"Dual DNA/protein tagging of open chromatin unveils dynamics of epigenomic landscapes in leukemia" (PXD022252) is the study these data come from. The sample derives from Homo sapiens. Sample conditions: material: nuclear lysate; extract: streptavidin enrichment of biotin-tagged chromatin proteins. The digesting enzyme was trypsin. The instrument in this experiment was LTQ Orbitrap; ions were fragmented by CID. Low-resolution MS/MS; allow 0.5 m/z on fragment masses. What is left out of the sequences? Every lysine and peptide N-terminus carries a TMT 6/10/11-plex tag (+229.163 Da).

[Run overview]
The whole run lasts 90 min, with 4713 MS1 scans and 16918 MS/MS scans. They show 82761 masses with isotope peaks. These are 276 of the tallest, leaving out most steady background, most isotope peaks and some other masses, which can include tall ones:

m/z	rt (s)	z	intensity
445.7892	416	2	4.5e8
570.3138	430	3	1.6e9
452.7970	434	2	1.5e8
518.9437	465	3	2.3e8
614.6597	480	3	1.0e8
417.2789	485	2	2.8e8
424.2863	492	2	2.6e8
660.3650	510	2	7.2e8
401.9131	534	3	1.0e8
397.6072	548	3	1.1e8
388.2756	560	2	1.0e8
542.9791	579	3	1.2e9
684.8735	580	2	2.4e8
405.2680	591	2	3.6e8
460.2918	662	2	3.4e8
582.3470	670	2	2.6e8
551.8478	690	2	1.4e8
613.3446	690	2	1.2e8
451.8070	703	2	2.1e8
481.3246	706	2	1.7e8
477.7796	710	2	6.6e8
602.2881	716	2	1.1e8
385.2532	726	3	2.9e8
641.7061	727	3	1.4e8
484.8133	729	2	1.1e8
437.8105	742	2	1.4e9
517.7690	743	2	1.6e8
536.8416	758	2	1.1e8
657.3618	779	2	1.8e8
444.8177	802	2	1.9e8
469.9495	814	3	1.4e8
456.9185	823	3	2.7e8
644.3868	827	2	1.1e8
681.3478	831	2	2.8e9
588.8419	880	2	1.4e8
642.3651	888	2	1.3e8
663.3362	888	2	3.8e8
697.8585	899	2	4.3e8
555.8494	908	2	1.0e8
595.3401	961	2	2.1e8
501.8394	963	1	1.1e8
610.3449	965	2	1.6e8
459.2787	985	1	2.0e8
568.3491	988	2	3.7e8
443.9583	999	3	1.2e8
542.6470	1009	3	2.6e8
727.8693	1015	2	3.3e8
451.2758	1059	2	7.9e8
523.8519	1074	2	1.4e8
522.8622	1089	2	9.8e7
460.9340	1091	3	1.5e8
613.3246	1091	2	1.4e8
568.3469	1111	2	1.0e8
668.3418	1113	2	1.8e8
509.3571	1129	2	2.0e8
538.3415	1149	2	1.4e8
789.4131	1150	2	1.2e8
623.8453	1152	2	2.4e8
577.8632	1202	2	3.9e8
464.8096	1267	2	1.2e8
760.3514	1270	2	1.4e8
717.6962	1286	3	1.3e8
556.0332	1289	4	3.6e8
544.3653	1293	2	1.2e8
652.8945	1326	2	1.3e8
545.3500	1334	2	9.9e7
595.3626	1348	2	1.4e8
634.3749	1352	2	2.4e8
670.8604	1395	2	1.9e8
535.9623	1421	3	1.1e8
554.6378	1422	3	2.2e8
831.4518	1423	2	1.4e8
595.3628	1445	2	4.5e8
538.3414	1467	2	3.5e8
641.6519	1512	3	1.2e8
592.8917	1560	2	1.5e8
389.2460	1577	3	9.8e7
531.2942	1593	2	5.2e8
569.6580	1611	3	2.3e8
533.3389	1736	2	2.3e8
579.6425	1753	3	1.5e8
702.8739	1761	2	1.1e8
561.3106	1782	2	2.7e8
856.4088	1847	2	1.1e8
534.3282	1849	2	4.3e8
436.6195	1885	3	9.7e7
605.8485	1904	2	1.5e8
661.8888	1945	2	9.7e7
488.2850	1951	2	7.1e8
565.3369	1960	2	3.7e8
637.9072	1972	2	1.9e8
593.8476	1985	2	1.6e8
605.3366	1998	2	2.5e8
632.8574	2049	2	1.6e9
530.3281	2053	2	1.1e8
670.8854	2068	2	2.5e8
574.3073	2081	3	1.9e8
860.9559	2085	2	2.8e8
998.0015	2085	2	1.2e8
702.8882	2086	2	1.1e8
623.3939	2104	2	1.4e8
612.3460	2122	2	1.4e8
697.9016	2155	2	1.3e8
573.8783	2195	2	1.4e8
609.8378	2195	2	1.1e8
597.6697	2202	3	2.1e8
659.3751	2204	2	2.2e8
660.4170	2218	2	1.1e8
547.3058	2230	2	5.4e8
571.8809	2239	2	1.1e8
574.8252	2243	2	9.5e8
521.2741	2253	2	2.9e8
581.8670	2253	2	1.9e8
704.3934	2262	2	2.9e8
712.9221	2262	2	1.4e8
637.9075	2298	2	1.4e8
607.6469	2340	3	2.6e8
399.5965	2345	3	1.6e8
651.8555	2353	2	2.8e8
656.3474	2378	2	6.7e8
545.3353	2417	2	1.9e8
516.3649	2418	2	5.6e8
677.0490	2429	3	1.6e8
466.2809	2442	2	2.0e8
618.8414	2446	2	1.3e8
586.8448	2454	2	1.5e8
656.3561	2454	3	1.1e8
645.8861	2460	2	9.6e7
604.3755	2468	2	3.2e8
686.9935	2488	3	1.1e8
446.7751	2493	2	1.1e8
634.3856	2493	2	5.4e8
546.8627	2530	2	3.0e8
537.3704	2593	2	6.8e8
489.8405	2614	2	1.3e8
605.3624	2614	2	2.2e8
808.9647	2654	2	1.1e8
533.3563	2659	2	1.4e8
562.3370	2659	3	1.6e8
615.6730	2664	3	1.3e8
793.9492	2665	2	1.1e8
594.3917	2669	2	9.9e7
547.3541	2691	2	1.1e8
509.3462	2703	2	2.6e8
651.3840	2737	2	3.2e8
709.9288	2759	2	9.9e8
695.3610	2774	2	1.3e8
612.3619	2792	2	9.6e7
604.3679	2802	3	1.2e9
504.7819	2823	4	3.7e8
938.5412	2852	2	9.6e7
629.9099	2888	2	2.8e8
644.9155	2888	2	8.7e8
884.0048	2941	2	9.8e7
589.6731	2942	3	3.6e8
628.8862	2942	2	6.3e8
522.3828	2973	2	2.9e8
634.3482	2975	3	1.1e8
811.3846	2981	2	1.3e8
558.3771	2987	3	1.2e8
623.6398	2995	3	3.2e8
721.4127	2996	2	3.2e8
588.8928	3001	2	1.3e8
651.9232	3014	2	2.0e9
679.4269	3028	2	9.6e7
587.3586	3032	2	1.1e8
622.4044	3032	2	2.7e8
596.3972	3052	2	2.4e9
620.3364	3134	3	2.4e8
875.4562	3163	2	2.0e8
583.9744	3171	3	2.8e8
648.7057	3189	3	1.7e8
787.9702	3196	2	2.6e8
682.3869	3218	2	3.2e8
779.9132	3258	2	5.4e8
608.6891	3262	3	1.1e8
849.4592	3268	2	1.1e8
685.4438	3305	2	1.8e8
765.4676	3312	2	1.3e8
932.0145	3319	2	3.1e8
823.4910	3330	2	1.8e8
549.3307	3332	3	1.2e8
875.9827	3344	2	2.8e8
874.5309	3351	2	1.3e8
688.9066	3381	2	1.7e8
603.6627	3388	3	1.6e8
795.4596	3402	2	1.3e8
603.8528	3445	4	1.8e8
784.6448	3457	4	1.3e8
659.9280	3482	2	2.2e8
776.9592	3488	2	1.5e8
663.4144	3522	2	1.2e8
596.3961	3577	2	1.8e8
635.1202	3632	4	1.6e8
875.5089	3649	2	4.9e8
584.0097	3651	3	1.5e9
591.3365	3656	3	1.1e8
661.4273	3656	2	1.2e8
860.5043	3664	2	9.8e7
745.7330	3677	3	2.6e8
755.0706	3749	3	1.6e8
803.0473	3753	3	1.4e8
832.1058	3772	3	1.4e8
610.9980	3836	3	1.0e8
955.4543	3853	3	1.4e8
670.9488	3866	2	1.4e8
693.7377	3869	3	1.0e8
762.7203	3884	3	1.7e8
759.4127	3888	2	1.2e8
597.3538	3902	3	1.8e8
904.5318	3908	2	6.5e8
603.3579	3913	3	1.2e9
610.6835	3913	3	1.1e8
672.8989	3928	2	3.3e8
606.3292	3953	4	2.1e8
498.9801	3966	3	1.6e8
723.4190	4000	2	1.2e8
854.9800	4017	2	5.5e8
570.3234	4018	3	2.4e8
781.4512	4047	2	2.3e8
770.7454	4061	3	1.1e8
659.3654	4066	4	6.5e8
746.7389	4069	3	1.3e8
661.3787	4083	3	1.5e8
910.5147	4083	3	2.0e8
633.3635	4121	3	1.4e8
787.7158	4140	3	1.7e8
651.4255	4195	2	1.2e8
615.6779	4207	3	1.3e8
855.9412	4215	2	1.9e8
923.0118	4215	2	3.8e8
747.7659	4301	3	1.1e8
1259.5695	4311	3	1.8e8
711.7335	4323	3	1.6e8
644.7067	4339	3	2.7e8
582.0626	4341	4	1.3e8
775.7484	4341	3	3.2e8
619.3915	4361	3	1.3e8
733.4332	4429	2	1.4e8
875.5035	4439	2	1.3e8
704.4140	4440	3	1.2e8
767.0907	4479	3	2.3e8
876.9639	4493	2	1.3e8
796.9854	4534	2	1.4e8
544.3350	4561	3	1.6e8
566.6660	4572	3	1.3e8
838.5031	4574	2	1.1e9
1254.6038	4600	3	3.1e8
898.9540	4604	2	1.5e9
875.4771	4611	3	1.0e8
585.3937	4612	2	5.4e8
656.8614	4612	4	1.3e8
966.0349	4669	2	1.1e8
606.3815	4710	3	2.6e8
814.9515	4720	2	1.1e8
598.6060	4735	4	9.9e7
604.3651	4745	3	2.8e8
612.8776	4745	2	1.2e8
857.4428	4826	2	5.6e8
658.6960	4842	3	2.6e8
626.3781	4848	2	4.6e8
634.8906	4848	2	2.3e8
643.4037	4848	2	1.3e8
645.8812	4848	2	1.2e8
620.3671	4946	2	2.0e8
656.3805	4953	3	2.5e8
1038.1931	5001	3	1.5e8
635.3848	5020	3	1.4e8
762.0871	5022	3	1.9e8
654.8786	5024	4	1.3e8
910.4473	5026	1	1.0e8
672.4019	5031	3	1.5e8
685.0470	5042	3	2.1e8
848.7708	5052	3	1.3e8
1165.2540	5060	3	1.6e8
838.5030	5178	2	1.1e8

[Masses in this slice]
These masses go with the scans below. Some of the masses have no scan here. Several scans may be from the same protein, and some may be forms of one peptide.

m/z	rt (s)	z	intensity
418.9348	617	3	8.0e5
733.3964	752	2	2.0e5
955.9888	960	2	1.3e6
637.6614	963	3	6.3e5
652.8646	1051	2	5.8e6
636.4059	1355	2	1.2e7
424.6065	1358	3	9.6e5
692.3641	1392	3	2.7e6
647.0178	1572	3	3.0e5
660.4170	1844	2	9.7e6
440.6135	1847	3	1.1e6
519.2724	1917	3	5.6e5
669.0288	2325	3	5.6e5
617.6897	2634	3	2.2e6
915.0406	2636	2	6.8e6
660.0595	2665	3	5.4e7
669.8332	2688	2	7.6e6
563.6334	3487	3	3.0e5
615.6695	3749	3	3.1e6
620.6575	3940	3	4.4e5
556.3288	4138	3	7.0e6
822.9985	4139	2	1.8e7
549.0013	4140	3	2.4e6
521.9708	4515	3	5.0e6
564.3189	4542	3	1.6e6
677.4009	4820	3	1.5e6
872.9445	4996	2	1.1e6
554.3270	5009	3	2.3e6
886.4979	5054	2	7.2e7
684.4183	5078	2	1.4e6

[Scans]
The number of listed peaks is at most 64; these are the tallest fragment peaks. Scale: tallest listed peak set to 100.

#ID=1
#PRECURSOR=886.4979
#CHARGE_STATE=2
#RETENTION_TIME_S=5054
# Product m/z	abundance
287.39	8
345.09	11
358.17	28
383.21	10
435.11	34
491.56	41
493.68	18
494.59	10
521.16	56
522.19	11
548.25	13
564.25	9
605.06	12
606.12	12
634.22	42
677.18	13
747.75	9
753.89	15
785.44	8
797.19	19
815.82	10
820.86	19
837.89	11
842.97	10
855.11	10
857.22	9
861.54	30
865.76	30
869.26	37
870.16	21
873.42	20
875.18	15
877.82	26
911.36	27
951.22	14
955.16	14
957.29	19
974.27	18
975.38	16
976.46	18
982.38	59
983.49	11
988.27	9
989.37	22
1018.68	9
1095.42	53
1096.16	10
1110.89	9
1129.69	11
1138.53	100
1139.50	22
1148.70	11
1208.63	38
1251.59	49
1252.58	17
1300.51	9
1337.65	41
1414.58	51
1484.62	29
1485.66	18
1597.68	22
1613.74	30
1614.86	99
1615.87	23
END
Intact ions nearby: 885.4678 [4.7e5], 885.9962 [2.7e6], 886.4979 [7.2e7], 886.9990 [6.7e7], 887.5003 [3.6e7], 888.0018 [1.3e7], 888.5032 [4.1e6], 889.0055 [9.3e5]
Interpretation: GAYIYNALIEFIR
Certainty: 0.99
Runners-up: -
Assigned peaks: b2 = 358.17, y3 = 435.11, b3 = 521.16, b3 isotope = 522.19, y4 = 564.25, b4 = 634.22, y5 = 677.18, b5 = 797.19, y7 = 861.54, b6 = 911.36, b7 = 982.38, b7 isotope = 983.49, b8 = 1095.42, y9 = 1138.53, y9 isotope = 1139.50, b9 = 1208.63, y10 = 1251.59, y10 isotope = 1252.58, b10 = 1337.65, y11 = 1414.58, b11 = 1484.62, y12 = 1485.66, b12 = 1597.68

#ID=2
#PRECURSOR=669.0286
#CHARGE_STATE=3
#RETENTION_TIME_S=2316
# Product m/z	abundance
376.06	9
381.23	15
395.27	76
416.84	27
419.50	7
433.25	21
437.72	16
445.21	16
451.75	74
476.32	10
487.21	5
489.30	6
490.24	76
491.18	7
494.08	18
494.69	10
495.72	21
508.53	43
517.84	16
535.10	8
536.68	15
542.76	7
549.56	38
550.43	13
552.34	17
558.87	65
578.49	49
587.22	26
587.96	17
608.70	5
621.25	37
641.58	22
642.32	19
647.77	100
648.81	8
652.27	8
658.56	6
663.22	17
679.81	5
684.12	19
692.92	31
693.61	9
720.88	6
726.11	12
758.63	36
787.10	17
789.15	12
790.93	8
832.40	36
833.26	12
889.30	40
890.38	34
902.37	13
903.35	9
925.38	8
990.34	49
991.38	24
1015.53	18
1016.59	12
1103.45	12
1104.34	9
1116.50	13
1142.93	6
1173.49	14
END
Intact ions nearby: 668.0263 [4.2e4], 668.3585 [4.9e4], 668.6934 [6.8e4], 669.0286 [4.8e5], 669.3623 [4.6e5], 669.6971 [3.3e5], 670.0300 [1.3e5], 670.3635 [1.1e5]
Interpretation: QM[+15.9949]FHIITGPNMGGK
Certainty: 0.98
Runners-up: -
Assigned peaks: y1 = 376.06, b4++ = 395.27, y6++ = 416.84, y2 = 433.25, y7++ = 445.21, b5++ = 451.75, y3 = 490.24, y3 isotope = 491.18, y8++ = 495.72, b6++ = 508.53, y9++ = 552.34, b7++ = 558.87, b8++ = 587.22, y10++ = 608.70, y4 = 621.25, b3 = 652.27, prec-H2O+++ = 663.22, b10++ = 692.92, b11++ = 758.63, b12++ = 787.10, y6 = 832.40, y6 isotope = 833.26, y7 = 889.30, b5 = 902.37, b5 isotope = 903.35, y8 = 990.34, y8 isotope = 991.38, b6 = 1015.53, b6 isotope = 1016.59, y9 = 1103.45, y9 isotope = 1104.34, b7 = 1116.50, b8 = 1173.49

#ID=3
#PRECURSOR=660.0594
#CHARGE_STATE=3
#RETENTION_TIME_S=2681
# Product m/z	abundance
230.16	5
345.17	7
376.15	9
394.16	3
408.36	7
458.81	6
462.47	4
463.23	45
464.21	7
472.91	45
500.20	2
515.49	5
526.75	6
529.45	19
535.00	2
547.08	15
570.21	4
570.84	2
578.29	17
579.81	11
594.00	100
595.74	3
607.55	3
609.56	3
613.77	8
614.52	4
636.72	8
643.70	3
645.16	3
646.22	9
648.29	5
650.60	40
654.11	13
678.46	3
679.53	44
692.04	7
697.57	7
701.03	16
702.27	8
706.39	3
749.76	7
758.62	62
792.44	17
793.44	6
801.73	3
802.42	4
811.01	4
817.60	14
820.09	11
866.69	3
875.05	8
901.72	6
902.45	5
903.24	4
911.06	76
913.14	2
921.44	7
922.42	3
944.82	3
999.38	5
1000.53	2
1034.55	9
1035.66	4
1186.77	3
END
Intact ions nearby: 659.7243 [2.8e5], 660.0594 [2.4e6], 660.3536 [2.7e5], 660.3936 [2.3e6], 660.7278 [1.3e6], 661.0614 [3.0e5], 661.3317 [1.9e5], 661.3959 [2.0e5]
Interpretation: DKLELEITDSK
Certainty: 0.99
Runners-up: -
Assigned peaks: b1 = 345.17, y1 = 376.15, b3++ = 408.36, y2 = 463.23, y2 isotope = 464.21, b4++ = 472.91, b5++ = 529.45, y3 = 578.29, b6++ = 594.00, b7++ = 650.60, prec-H2O+++ = 654.11, y4 = 679.53, b8++ = 701.03, b9++ = 758.62, y5 = 792.44, y5 isotope = 793.44, y10++ = 817.60, y6 = 921.44, y6 isotope = 922.42, y7 = 1034.55, y7 isotope = 1035.66, b6 = 1186.77

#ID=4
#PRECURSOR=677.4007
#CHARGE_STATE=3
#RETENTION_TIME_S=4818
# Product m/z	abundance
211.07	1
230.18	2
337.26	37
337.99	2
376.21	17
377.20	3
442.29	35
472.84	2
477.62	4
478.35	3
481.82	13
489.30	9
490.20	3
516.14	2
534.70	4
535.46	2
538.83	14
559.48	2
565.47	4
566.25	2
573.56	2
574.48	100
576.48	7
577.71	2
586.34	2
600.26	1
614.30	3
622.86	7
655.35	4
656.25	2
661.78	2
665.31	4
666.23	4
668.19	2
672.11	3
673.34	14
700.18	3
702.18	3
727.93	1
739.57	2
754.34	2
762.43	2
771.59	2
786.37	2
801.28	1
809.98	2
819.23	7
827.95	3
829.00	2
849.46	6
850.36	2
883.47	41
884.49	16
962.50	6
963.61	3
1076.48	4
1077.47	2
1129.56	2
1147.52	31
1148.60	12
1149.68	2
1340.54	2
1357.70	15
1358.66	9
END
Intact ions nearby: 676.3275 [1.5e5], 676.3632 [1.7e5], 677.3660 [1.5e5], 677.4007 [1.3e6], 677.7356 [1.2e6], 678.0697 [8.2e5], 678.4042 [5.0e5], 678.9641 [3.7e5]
Interpretation: LTEEFLNAPLPSIK
Certainty: 0.99
Runners-up: -
Assigned peaks: y4++ = 337.26, y1 = 376.21, y1 isotope = 377.20, y6++ = 442.29, y7++ = 477.62, b6++ = 481.82, y2 = 489.30, y2 isotope = 490.20, y8++ = 534.70, b7++ = 538.83, b8-H2O++ = 565.47, b8++ = 574.48, y3 = 576.48, b9++ = 622.86, y4-H2O = 655.35, y4-H2O isotope = 656.25, y10++ = 665.31, y4 = 673.34, b4 = 702.18, b13++ = 827.95, b5 = 849.46, b5 isotope = 850.36, y6 = 883.47, y6 isotope = 884.49, b6 = 962.50, b6 isotope = 963.61, b7 = 1076.48, b7 isotope = 1077.47, b8-H2O = 1129.56, b8 = 1147.52, b8 isotope = 1148.60, b10 = 1357.70, b10 isotope = 1358.66

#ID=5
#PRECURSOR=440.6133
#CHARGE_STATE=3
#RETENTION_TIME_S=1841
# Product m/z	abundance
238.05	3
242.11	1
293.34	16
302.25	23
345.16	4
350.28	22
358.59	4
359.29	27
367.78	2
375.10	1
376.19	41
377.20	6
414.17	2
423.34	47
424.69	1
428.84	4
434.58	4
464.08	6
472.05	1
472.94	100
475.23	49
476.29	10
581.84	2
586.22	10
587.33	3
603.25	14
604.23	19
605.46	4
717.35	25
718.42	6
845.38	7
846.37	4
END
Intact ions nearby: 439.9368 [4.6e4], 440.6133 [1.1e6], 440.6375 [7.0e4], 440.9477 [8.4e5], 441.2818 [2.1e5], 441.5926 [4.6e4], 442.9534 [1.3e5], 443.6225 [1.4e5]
Interpretation: LSSSIQVK
Certainty: 0.95
Runners-up: -
Assigned peaks: y2++ = 238.05, y3++ = 302.25, b5-H2O++ or y4-NH3++ = 350.28, y4++ = 358.59, y1 = 376.19, y1 isotope = 377.20, b6++ = 423.34, prec-H2O+++ = 434.58, b7++ = 472.94, y2 = 475.23, y2 isotope = 476.29, b4-H2O or y3-NH3 = 586.22, y3 = 603.25, b4 = 604.23, b5 = 717.35, b5 isotope = 718.42, b6 = 845.38, b6 isotope = 846.37

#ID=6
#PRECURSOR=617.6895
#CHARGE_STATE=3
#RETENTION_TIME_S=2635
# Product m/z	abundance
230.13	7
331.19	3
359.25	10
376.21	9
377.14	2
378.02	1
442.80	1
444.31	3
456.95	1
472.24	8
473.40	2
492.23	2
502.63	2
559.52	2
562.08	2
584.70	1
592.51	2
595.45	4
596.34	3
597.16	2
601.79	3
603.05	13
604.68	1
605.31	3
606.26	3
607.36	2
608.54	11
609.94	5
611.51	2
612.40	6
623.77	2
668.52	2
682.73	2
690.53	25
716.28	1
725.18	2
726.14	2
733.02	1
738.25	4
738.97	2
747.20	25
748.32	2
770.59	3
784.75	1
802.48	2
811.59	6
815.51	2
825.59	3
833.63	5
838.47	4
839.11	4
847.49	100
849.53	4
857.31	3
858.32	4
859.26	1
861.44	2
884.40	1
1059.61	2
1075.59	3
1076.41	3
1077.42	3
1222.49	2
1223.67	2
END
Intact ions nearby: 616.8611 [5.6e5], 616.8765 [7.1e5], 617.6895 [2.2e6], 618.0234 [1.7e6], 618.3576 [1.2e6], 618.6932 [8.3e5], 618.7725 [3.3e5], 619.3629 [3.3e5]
Interpretation: EIPVTVVQETQK and a sodium ion in place of a proton (+21.982 Da), position not fixed by the fragments
Certainty: 0.90
Runners-up: -
Assigned peaks: a1 = 331.19, b1 or y1-NH3 = 359.25, y1 = 376.21, y1 isotope = 377.14, a2 = 444.31, b2 = 472.24, b2 isotope = 473.40, y3 = 605.31, b9++ = 623.77, y10++ = 690.53, y11++ = 747.20

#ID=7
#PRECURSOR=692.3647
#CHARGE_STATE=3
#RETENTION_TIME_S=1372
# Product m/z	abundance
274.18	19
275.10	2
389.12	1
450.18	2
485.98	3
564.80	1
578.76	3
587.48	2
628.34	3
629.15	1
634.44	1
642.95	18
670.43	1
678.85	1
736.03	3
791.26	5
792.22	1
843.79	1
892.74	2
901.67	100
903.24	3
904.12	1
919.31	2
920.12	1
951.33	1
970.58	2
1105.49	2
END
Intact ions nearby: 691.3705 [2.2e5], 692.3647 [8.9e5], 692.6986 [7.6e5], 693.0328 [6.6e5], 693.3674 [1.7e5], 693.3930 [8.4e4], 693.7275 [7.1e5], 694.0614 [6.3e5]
Interpretation: RGALQGSAWQVSSEDVR
Certainty: 0.99
Runners-up: -
Assigned peaks: y2 = 274.18, b8++ = 485.98, b9++ = 578.76, b10++ = 642.95, b12++ = 736.03, y7 = 791.26, y7 isotope = 792.22, b15++ = 901.67, b8 = 970.58, y9 = 1105.49

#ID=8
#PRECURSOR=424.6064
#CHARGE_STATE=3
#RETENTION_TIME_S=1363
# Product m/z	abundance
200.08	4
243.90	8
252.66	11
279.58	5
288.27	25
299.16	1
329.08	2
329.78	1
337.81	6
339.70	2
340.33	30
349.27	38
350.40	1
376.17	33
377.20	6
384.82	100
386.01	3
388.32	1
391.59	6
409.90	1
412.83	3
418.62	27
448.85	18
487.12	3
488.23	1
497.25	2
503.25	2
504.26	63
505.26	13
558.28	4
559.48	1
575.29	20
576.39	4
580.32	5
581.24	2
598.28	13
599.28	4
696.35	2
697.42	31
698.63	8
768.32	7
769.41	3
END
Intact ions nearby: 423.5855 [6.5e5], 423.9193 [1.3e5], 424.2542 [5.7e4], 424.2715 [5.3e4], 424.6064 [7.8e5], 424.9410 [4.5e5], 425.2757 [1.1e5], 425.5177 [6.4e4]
Interpretation: GPLTVAQK
Certainty: 0.99
Runners-up: -
Assigned peaks: y2++ = 252.66, y3++ = 288.27, y4++ = 337.81, b5-H2O++ = 340.33, b5++ = 349.27, y1 = 376.17, y1 isotope = 377.20, b6++ = 384.82, prec-H2O+++ = 418.62, b7++ = 448.85, b3 = 497.25, y2 = 504.26, y2 isotope = 505.26, y3-NH3 = 558.28, y3 = 575.29, y3 isotope = 576.39, b4-H2O = 580.32, b4-H2O isotope = 581.24, b4 = 598.28, b4 isotope = 599.28, b5 = 697.42, b6 = 768.32, b6 isotope = 769.41

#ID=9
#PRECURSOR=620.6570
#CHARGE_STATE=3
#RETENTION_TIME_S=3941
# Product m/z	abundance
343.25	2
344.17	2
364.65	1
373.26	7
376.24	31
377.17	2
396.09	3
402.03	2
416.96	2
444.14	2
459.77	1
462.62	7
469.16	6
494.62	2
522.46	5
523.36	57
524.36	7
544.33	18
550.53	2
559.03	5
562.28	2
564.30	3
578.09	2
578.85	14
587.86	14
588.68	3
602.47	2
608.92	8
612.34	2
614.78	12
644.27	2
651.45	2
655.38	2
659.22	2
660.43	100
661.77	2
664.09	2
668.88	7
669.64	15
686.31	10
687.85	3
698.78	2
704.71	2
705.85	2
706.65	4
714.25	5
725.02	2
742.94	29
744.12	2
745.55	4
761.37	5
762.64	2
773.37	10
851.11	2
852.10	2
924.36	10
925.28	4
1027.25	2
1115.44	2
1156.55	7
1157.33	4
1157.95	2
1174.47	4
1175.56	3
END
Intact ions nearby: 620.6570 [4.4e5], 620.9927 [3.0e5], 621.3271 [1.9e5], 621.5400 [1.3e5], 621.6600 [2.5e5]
Interpretation: TEMGLYYSYFK
Certainty: 0.99
Runners-up: -
Assigned peaks: y1 = 376.24, y1 isotope = 377.17, b6++ = 462.62, y2 = 523.36, y2 isotope = 524.36, b7++ = 544.33, b8-H2O++ = 578.85, b8++ = 587.86, prec-H2O+++ = 614.78, b9-H2O++ = 660.43, b9++ = 669.64, y3 = 686.31, b10++ = 742.94, b5 = 761.37, y4 = 773.37, b6 = 924.36, b6 isotope = 925.28, b8-H2O = 1156.55, b8 = 1174.47, b8 isotope = 1175.56

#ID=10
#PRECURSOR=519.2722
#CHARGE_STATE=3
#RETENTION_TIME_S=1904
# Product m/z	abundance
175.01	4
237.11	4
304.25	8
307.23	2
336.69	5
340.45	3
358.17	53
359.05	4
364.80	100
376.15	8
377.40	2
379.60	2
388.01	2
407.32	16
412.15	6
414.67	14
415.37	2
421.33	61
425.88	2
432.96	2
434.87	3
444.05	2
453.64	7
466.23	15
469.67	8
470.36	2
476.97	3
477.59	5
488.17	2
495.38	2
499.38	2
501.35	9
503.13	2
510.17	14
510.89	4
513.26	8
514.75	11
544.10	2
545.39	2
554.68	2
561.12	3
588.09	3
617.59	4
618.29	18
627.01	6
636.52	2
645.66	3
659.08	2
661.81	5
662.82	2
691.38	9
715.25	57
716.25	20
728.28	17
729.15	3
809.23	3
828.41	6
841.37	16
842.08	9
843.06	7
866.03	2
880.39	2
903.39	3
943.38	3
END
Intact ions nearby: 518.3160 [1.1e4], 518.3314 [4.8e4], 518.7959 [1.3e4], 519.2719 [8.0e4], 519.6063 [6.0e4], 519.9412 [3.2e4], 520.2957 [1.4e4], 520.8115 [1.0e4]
Interpretation: VHFDLPGQEER
Certainty: 0.99
Runners-up: -
Assigned peaks: y1 = 175.01, y2 = 304.25, y6++ = 358.17, b4++ = 364.80, y7++ = 414.67, b5++ = 421.33, b2 = 466.23, b6++ = 469.67, prec-H2O+++ = 513.26, y4 = 561.12, y5 = 618.29, b9++ = 627.01, b10++ = 691.38, y6 = 715.25, y6 isotope = 716.25, b4 = 728.28, b4 isotope = 729.15, y7 = 828.41, b5 = 841.37, y8 = 943.38

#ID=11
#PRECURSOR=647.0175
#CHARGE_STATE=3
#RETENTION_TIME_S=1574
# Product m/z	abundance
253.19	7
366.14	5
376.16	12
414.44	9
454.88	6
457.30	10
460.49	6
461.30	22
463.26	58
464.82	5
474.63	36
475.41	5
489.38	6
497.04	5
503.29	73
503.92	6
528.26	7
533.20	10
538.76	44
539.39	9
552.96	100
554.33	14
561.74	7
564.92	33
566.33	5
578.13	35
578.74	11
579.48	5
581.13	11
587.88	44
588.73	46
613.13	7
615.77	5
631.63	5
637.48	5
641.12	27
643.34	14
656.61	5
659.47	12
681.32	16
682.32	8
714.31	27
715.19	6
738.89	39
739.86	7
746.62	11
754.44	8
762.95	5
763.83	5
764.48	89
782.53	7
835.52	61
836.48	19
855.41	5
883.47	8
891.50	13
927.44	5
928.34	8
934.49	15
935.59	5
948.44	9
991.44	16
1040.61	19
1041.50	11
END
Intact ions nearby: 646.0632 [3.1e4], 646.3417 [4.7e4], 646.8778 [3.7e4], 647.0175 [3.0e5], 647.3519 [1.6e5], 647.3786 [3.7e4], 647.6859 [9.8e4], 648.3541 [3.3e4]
Interpretation: VQADAPHGVAWDSK
Certainty: 0.99
Runners-up: -
Assigned peaks: y1 = 376.16, b2 = 457.30, y2 = 463.26, b7++ = 474.63, b8++ = 503.29, b3 = 528.26, b9++ = 552.96, y8++ = 564.92, y3 = 578.13, b10++ = 588.73, prec-H2O+++ = 641.12, b4 = 643.34, b11++ = 681.32, b5 = 714.31, b5 isotope = 715.19, b12++ = 738.89, y4 = 764.48, b13++ = 782.53, y5 = 835.52, y5 isotope = 836.48, y6 = 934.49, y6 isotope = 935.59, b7 = 948.44, y7 = 991.44

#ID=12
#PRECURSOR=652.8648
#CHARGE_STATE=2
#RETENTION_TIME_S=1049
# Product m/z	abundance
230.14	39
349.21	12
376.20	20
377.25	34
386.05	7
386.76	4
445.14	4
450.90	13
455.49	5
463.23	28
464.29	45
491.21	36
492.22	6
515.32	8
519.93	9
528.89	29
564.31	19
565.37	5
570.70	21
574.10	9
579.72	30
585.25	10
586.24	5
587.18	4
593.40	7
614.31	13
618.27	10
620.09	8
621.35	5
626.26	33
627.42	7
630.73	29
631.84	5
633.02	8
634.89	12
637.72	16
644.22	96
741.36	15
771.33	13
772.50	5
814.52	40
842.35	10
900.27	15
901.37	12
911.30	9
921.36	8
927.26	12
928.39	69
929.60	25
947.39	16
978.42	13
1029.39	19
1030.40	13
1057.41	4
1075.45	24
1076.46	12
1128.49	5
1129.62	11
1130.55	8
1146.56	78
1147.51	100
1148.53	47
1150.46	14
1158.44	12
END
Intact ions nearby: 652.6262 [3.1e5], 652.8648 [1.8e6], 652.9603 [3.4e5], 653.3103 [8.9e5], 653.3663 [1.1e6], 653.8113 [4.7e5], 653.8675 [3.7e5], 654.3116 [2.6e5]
Interpretation: FSYSQSK
Certainty: 0.90
Runners-up: -
Assigned peaks: a1 = 349.21, y1 = 376.20, b1 = 377.25, y2-H2O = 445.14, y2 = 463.23, b2 = 464.29, prec-H2O++ = 644.22, b5 = 842.35, b6-H2O or y6-NH3 = 911.30, y6 = 928.39

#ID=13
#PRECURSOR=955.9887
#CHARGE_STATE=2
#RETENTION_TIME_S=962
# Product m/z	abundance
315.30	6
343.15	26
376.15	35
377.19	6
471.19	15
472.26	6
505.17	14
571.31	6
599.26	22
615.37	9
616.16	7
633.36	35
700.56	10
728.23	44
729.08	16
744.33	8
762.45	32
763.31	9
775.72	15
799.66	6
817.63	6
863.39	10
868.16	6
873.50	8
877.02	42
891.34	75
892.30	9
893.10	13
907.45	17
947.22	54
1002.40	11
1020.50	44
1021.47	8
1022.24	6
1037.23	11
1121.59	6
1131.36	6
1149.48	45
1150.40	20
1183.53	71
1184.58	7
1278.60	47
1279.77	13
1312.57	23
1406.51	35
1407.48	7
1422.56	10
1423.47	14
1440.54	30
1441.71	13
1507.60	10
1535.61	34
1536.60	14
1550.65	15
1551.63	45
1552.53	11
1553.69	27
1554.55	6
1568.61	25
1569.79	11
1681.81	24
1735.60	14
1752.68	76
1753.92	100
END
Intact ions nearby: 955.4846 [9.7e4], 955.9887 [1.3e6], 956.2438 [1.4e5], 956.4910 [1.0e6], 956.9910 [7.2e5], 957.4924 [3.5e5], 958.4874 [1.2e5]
Interpretation: IQQEYEEEQEK
Certainty: 0.99
Runners-up: -
Assigned peaks: a1 = 315.30, b1 = 343.15, y1 = 376.15, y1 isotope = 377.19, b2 = 471.19, b2 isotope = 472.26, y2 = 505.17, a3 = 571.31, b3 = 599.26, y3-H2O = 615.37, y3 = 633.36, b4 = 728.23, b4 isotope = 729.08, y4-H2O = 744.33, y4 = 762.45, y4 isotope = 763.31, y10-H2O++ = 775.72, a5 = 863.39, y5 = 891.34, y5 isotope = 892.30, prec-H2O++ = 947.22, b6-H2O or y6-H2O = 1002.40, y6 = 1020.50, y6 isotope = 1021.47, a7 = 1121.59, b7-H2O = 1131.36, b7 = 1149.48, b7 isotope = 1150.40, y7 = 1183.53, y7 isotope = 1184.58, b8 = 1278.60, b8 isotope = 1279.77, y8 = 1312.57, b9 = 1406.51, b9 isotope = 1407.48, y9-H2O = 1422.56, y9-NH3 = 1423.47, y9 = 1440.54, y9 isotope = 1441.71, a10 = 1507.60, b10 = 1535.61, b10 isotope = 1536.60, y10-H2O = 1550.65, y10-NH3 = 1551.63, y10-NH3 isotope = 1552.53, y10 = 1568.61, y10 isotope = 1569.79

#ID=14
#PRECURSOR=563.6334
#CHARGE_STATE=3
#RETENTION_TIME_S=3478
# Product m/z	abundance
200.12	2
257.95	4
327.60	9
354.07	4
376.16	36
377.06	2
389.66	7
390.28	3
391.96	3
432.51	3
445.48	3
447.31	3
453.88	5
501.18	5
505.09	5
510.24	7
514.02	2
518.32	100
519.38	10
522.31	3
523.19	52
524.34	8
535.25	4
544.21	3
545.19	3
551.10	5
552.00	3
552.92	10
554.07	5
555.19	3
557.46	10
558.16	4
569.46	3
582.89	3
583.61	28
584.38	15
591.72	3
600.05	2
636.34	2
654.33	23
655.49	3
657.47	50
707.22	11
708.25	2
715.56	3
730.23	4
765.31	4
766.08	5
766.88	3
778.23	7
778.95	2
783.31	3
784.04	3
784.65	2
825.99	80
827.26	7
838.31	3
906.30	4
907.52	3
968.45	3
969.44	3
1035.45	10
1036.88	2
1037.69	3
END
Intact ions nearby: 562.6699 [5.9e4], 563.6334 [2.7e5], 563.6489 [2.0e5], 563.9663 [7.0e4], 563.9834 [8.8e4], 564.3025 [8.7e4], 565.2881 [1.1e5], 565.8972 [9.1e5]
Interpretation: QMFAAQEMFK
Certainty: 0.99
Runners-up: -
Assigned peaks: y3++ = 327.60, y1 = 376.16, y1 isotope = 377.06, b7++ = 518.32, y2 = 523.19, y2 isotope = 524.34, prec-H2O+++ = 557.46, b8++ = 583.61, y3 = 654.33, y3 isotope = 655.49, b9++ = 657.47, b4 = 707.22, b4 isotope = 708.25, y4-H2O = 765.31, b5 = 778.23, y4 = 783.31, b6 = 906.30, b7 or y7-H2O = 1035.45

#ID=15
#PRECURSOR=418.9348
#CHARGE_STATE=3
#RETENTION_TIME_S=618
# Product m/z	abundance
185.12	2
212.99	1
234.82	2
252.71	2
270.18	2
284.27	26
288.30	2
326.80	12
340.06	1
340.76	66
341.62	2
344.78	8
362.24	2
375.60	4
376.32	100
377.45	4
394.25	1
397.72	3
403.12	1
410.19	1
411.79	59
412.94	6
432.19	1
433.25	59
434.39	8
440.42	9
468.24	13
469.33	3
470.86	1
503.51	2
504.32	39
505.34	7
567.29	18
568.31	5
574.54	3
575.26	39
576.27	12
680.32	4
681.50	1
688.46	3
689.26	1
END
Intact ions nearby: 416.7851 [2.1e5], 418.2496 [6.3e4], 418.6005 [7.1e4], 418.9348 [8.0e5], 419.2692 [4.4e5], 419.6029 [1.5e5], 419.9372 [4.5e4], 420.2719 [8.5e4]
Interpretation: THVLAAGK
Certainty: 0.99
Runners-up: -
Assigned peaks: b3++ = 284.27, y4++ = 288.30, b4++ = 340.76, y5++ = 344.78, y1 or b5++ = 376.32, b6++ = 411.79, y2 = 433.25, y2 isotope = 434.39, b7++ = 440.42, b2 = 468.24, b2 isotope = 469.33, y3 = 504.32, y3 isotope = 505.34, b3 = 567.29, b3 isotope = 568.31, y4 = 575.26, y4 isotope = 576.27, b4 = 680.32, b4 isotope = 681.50, y5 = 688.46

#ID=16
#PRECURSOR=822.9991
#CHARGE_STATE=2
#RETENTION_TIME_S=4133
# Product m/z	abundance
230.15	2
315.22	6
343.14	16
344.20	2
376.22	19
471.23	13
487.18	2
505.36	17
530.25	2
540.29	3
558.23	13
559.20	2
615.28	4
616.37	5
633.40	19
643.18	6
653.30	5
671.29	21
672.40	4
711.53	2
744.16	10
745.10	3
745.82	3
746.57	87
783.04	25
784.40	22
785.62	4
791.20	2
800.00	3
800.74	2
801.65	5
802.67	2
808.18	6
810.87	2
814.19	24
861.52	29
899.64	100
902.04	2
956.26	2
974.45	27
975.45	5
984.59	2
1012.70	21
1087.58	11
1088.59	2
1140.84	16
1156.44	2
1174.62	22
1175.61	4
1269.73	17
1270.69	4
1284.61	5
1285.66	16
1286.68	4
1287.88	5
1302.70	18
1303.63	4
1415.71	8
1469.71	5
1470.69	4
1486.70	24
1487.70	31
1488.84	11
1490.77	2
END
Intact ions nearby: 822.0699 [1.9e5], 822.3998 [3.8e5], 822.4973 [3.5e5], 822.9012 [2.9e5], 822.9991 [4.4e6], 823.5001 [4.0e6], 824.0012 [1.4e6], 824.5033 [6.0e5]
Interpretation: IQSLLDIQEK
Certainty: 0.99
Runners-up: -
Assigned peaks: a1 = 315.22, b1 = 343.14, y1 = 376.22, b2 = 471.23, y2-H2O = 487.18, y2 = 505.36, a3 = 530.25, b3-H2O = 540.29, b3 = 558.23, b3 isotope = 559.20, y3-H2O = 615.28, y3-NH3 = 616.37, y3 = 633.40, b4-H2O = 653.30, b4 = 671.29, b4 isotope = 672.40, y4 = 746.57, b5 = 784.40, prec-H2O++ = 814.19, y5 = 861.52, b6 = 899.64, y6 = 974.45, y6 isotope = 975.45, b7 = 1012.70, y7 = 1087.58, y7 isotope = 1088.59, b8 = 1140.84, y8 = 1174.62, y8 isotope = 1175.61, b9 = 1269.73, b9 isotope = 1270.69, y9-H2O = 1284.61, y9-NH3 = 1285.66, y9-NH3 isotope = 1286.68, y9 = 1302.70, y9 isotope = 1303.63

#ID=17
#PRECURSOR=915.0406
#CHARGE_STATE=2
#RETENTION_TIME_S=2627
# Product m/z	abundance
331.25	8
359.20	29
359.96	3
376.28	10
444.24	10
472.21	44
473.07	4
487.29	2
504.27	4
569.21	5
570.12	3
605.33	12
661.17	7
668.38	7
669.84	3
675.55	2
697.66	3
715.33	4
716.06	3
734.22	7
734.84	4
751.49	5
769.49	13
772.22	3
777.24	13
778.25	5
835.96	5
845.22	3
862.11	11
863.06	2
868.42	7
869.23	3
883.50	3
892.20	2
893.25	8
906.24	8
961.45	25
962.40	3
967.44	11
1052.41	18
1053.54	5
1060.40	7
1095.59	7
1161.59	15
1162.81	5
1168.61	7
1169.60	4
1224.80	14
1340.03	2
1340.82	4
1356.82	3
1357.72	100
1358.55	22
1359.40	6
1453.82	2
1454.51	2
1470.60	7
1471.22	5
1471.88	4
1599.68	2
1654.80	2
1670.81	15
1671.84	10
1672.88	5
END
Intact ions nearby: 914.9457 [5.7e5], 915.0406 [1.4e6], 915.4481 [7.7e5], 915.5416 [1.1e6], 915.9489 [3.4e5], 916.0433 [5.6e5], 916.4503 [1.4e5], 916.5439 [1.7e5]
Against scan 6, this peptide measures about 21.98 Da lighter. The peaks in common include scan 6's b2, y1 and y3.
Interpretation: EIPVTVVQETQK
Certainty: 0.99
Runners-up: -
Assigned peaks: a1 = 331.25, b1 = 359.20, y1 = 376.28, a2 = 444.24, b2 = 472.21, b2 isotope = 473.07, y2-NH3 = 487.29, y2 = 504.27, b3 = 569.21, y3 = 605.33, b4 = 668.38, y4 = 734.22, b5-H2O = 751.49, b5 = 769.49, y5 = 862.11, y5 isotope = 863.06, b6 = 868.42, b6 isotope = 869.23, prec-H2O++ = 906.24, y6 = 961.45, y6 isotope = 962.40, b7 = 967.44, b8 = 1095.59, y8 = 1161.59, b9 = 1224.80, y10-NH3 = 1340.82, y10 = 1357.72, y10 isotope = 1358.55

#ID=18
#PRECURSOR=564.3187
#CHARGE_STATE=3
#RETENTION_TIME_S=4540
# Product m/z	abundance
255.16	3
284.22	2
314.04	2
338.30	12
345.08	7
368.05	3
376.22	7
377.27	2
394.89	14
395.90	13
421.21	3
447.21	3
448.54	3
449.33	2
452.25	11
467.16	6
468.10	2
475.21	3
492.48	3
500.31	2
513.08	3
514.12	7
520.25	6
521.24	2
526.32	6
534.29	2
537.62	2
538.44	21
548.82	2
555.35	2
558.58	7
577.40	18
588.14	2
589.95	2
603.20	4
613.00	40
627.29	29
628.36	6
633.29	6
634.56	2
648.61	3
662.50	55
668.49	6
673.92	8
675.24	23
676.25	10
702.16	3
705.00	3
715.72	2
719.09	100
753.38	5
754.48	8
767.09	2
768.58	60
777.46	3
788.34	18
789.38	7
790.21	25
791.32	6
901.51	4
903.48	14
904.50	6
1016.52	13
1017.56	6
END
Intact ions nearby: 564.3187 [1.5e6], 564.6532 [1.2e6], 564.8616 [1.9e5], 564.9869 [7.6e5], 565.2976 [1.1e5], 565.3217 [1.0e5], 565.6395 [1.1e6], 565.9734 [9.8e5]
Interpretation: DPANYILHAVLVH
Certainty: 0.99
Runners-up: -
Assigned peaks: y2 = 255.16, y6++ = 338.30, b1 = 345.08, y3 = 368.05, y7++ = 394.89, b6++ = 452.25, y4 = 467.16, y4 isotope = 468.10, b3 = 513.08, y5-H2O = 520.25, y5-H2O isotope = 521.24, y5 = 538.44, b8++ = 577.40, b9++ = 613.00, b4 = 627.29, b4 isotope = 628.36, b10++ = 662.50, y12++ = 673.92, y6 = 675.24, y6 isotope = 676.25, b11++ = 719.09, b12++ = 768.58, y7 = 788.34, y7 isotope = 789.38, b5 = 790.21, b5 isotope = 791.32, y8 = 901.51, b6 = 903.48, b6 isotope = 904.50, b7 = 1016.52, b7 isotope = 1017.56

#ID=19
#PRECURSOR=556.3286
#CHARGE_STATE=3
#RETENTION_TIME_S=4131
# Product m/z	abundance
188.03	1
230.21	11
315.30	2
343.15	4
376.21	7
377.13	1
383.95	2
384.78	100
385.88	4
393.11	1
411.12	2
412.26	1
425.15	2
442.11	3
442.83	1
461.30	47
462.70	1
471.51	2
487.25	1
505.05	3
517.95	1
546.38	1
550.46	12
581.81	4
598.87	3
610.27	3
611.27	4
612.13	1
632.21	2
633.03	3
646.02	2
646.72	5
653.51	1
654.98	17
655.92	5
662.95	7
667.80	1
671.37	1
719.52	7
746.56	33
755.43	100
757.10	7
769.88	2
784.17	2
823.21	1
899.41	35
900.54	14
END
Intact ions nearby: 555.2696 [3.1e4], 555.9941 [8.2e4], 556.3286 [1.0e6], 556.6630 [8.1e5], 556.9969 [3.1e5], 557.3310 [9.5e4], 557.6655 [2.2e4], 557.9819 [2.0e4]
Interpretation: IQSLLDIQEK plus a sodium ion in place of a proton (+21.982 Da), site not determined
Certainty: 0.40
Runners-up: other (confidence 0.60)
Assigned peaks: a1 = 315.30, b1 = 343.15, y1 = 376.21, y1 isotope = 377.13, y5++ = 442.11, b6++ = 461.30, y2 = 505.05, prec-H2O+++ = 550.46, b8++ = 581.81, y8++ = 598.87, y9++ = 662.95, y4 = 746.56

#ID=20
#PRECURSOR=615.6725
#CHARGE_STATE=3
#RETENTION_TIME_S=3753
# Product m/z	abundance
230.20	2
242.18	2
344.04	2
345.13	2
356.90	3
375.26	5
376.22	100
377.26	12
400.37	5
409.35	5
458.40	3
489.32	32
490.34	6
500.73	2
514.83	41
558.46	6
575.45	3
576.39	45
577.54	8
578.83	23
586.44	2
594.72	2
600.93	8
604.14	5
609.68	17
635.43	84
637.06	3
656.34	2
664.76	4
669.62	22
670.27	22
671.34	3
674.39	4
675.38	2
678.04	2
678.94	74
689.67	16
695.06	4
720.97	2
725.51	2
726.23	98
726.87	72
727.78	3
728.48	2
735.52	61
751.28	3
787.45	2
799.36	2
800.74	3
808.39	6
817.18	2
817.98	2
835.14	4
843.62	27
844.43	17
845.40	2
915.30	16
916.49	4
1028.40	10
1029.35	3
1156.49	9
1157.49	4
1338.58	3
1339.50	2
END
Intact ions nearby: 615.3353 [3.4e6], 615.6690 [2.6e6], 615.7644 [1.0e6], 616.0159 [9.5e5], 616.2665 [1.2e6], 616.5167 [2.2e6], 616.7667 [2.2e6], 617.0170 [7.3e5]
Interpretation: EDYYDIQLSIK
Certainty: 0.99
Runners-up: -
Assigned peaks: y4++ = 345.13, y1 = 376.22, y1 isotope = 377.26, y5-H2O++ = 400.37, y5++ = 409.35, b5++ = 458.40, y2 = 489.32, y2 isotope = 490.34, b6++ = 514.83, y3 = 576.39, y3 isotope = 577.54, b7++ = 578.83, prec-H2O+++ = 609.68, b8++ = 635.43, b9-H2O++ or b9-NH3++ = 670.27, b9++ = 678.94, b10-H2O++ = 726.23, b10++ = 735.52, b5 = 915.30, b5 isotope = 916.49, b6 = 1028.40, b6 isotope = 1029.35, b7 = 1156.49, b7 isotope = 1157.49, b9-H2O = 1338.58, b9-H2O isotope = 1339.50

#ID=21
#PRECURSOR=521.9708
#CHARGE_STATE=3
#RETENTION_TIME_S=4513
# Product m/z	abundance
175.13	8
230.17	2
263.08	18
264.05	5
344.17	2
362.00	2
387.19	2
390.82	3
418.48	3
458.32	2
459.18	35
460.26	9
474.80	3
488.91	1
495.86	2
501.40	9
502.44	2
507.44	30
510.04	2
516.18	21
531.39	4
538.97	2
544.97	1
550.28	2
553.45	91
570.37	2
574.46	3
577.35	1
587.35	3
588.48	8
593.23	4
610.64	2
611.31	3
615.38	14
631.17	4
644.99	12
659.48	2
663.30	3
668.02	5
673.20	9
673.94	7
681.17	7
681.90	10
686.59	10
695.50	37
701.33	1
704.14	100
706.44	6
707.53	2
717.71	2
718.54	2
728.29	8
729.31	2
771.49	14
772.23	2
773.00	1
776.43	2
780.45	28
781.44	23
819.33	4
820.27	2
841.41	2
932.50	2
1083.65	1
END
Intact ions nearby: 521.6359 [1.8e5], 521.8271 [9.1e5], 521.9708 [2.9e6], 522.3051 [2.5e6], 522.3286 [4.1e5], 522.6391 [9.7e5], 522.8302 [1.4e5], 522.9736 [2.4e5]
Interpretation: unknown

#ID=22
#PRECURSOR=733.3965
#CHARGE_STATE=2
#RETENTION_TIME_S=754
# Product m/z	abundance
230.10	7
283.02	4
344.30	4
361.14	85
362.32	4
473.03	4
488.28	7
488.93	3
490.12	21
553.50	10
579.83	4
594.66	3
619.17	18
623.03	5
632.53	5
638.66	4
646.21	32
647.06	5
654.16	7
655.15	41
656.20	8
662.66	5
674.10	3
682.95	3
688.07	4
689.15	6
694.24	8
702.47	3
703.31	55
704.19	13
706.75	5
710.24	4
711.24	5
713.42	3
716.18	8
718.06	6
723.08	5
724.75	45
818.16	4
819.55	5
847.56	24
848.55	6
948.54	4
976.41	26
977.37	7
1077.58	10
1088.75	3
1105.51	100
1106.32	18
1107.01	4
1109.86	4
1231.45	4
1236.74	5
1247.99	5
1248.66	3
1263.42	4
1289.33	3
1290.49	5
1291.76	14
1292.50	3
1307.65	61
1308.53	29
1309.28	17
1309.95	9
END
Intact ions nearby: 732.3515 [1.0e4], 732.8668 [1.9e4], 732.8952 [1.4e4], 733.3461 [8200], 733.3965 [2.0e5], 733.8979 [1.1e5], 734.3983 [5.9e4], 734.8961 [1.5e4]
Interpretation: MKEEEWR
Certainty: 0.98
Runners-up: -
Assigned peaks: y2 or b1 = 361.14, y3 = 490.12, y6++ or b5++ = 553.50, y4 = 619.17, b6++ = 646.21, prec-H2O++ = 724.75, a3 = 819.55, b3 = 847.56, b3 isotope = 848.55, a4 = 948.54, b4 = 976.41, b4 isotope = 977.37, a5 = 1077.58, y6 = 1105.51, y6 isotope = 1106.32, b6 = 1291.76

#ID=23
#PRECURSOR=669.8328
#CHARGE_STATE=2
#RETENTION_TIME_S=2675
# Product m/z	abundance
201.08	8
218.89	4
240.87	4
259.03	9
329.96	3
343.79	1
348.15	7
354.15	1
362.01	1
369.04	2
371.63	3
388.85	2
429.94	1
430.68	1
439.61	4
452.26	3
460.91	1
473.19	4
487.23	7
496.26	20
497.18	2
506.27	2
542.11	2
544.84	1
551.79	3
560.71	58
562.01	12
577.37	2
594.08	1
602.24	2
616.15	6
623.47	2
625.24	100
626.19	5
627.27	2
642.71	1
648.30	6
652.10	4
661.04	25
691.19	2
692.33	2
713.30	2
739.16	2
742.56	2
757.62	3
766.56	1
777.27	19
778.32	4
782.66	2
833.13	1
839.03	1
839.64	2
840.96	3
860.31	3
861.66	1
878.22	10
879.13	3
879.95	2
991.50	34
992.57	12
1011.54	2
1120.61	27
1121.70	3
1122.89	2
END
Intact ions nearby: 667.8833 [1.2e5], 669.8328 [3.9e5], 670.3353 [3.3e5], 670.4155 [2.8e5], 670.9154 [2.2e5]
Interpretation: FEAAETLEEA
Certainty: 0.99
Runners-up: -
Assigned peaks: y2-H2O = 201.08, y2 = 218.89, y3-H2O = 329.96, y3 = 348.15, y5 = 562.01, b4 = 648.30, prec-H2O++ = 661.04, y6 = 691.19, b5 = 777.27, b5 isotope = 778.32, b6-H2O = 860.31, b6 = 878.22, b6 isotope = 879.13, b7 = 991.50, b7 isotope = 992.57, b8 = 1120.61, b8 isotope = 1121.70

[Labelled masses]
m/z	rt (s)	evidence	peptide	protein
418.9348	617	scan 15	THVLAAGK	WDR62
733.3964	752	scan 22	MKEEEWR	SIN3A
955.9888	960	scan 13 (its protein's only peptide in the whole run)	IQQEYEEEQEK	CSPP1 (rests on one peptide)
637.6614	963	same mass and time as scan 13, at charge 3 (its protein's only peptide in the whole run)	IQQEYEEEQEK	CSPP1 (rests on one peptide)
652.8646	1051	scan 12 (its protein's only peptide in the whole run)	FSYSQSK	SRSF12 (rests on one peptide)
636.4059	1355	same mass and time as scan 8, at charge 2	GPLTVAQK	EXOSC10
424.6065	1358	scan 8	GPLTVAQK	EXOSC10
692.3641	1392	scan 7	RGALQGSAWQVSSEDVR	LAS1L
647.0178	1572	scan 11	VQADAPHGVAWDSK	USP7
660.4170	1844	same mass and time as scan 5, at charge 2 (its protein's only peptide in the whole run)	LSSSIQVK	EAF1 (rests on one peptide)
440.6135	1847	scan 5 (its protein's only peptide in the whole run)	LSSSIQVK	EAF1 (rests on one peptide)
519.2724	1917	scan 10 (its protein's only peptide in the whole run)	VHFDLPGQEER	ATAD3A (or a close relative) (rests on one peptide)
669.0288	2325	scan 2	QM[+15.9949]FHIITGPNMGGK	MSH2
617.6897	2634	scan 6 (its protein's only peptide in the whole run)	EIPVTVVQETQK plus a sodium ion in place of a proton (+21.982 Da), site not determined	SENP1 (rests on one peptide)
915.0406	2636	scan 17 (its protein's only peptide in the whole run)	EIPVTVVQETQK	SENP1 (rests on one peptide)
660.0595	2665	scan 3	DKLELEITDSK	USO1
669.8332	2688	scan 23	FEAAETLEEA	KLC1
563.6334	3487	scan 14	QMFAAQEMFK	NELFA
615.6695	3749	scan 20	EDYYDIQLSIK	USP7
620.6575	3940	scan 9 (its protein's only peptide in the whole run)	TEMGLYYSYFK	DPY19L2 (or a close relative) (rests on one peptide)
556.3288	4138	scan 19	IQSLLDIQEK, carrying a sodium ion in place of a proton (+21.982 Da) at an undetermined site (only a guess)	USP7, if the peptide is right
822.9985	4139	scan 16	IQSLLDIQEK	USP7
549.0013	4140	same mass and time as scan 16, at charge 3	IQSLLDIQEK	USP7
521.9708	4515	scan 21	unknown	-
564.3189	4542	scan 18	DPANYILHAVLVH	USP7
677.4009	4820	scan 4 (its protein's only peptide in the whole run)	LTEEFLNAPLPSIK	TUBGCP5 (rests on one peptide)
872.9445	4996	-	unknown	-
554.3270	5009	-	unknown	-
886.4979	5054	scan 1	GAYIYNALIEFIR	TARS1
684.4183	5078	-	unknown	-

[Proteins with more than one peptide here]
- Scans 11, 16, 18 and 20: 4 peptides of Ubiquitin carboxyl-terminal hydrolase 7 (USP7, Q93009). These scans cover residues 195-208, 345-355, 444-456 and 1024-1033 of its 1102 residues. Scan 19 may belong here too.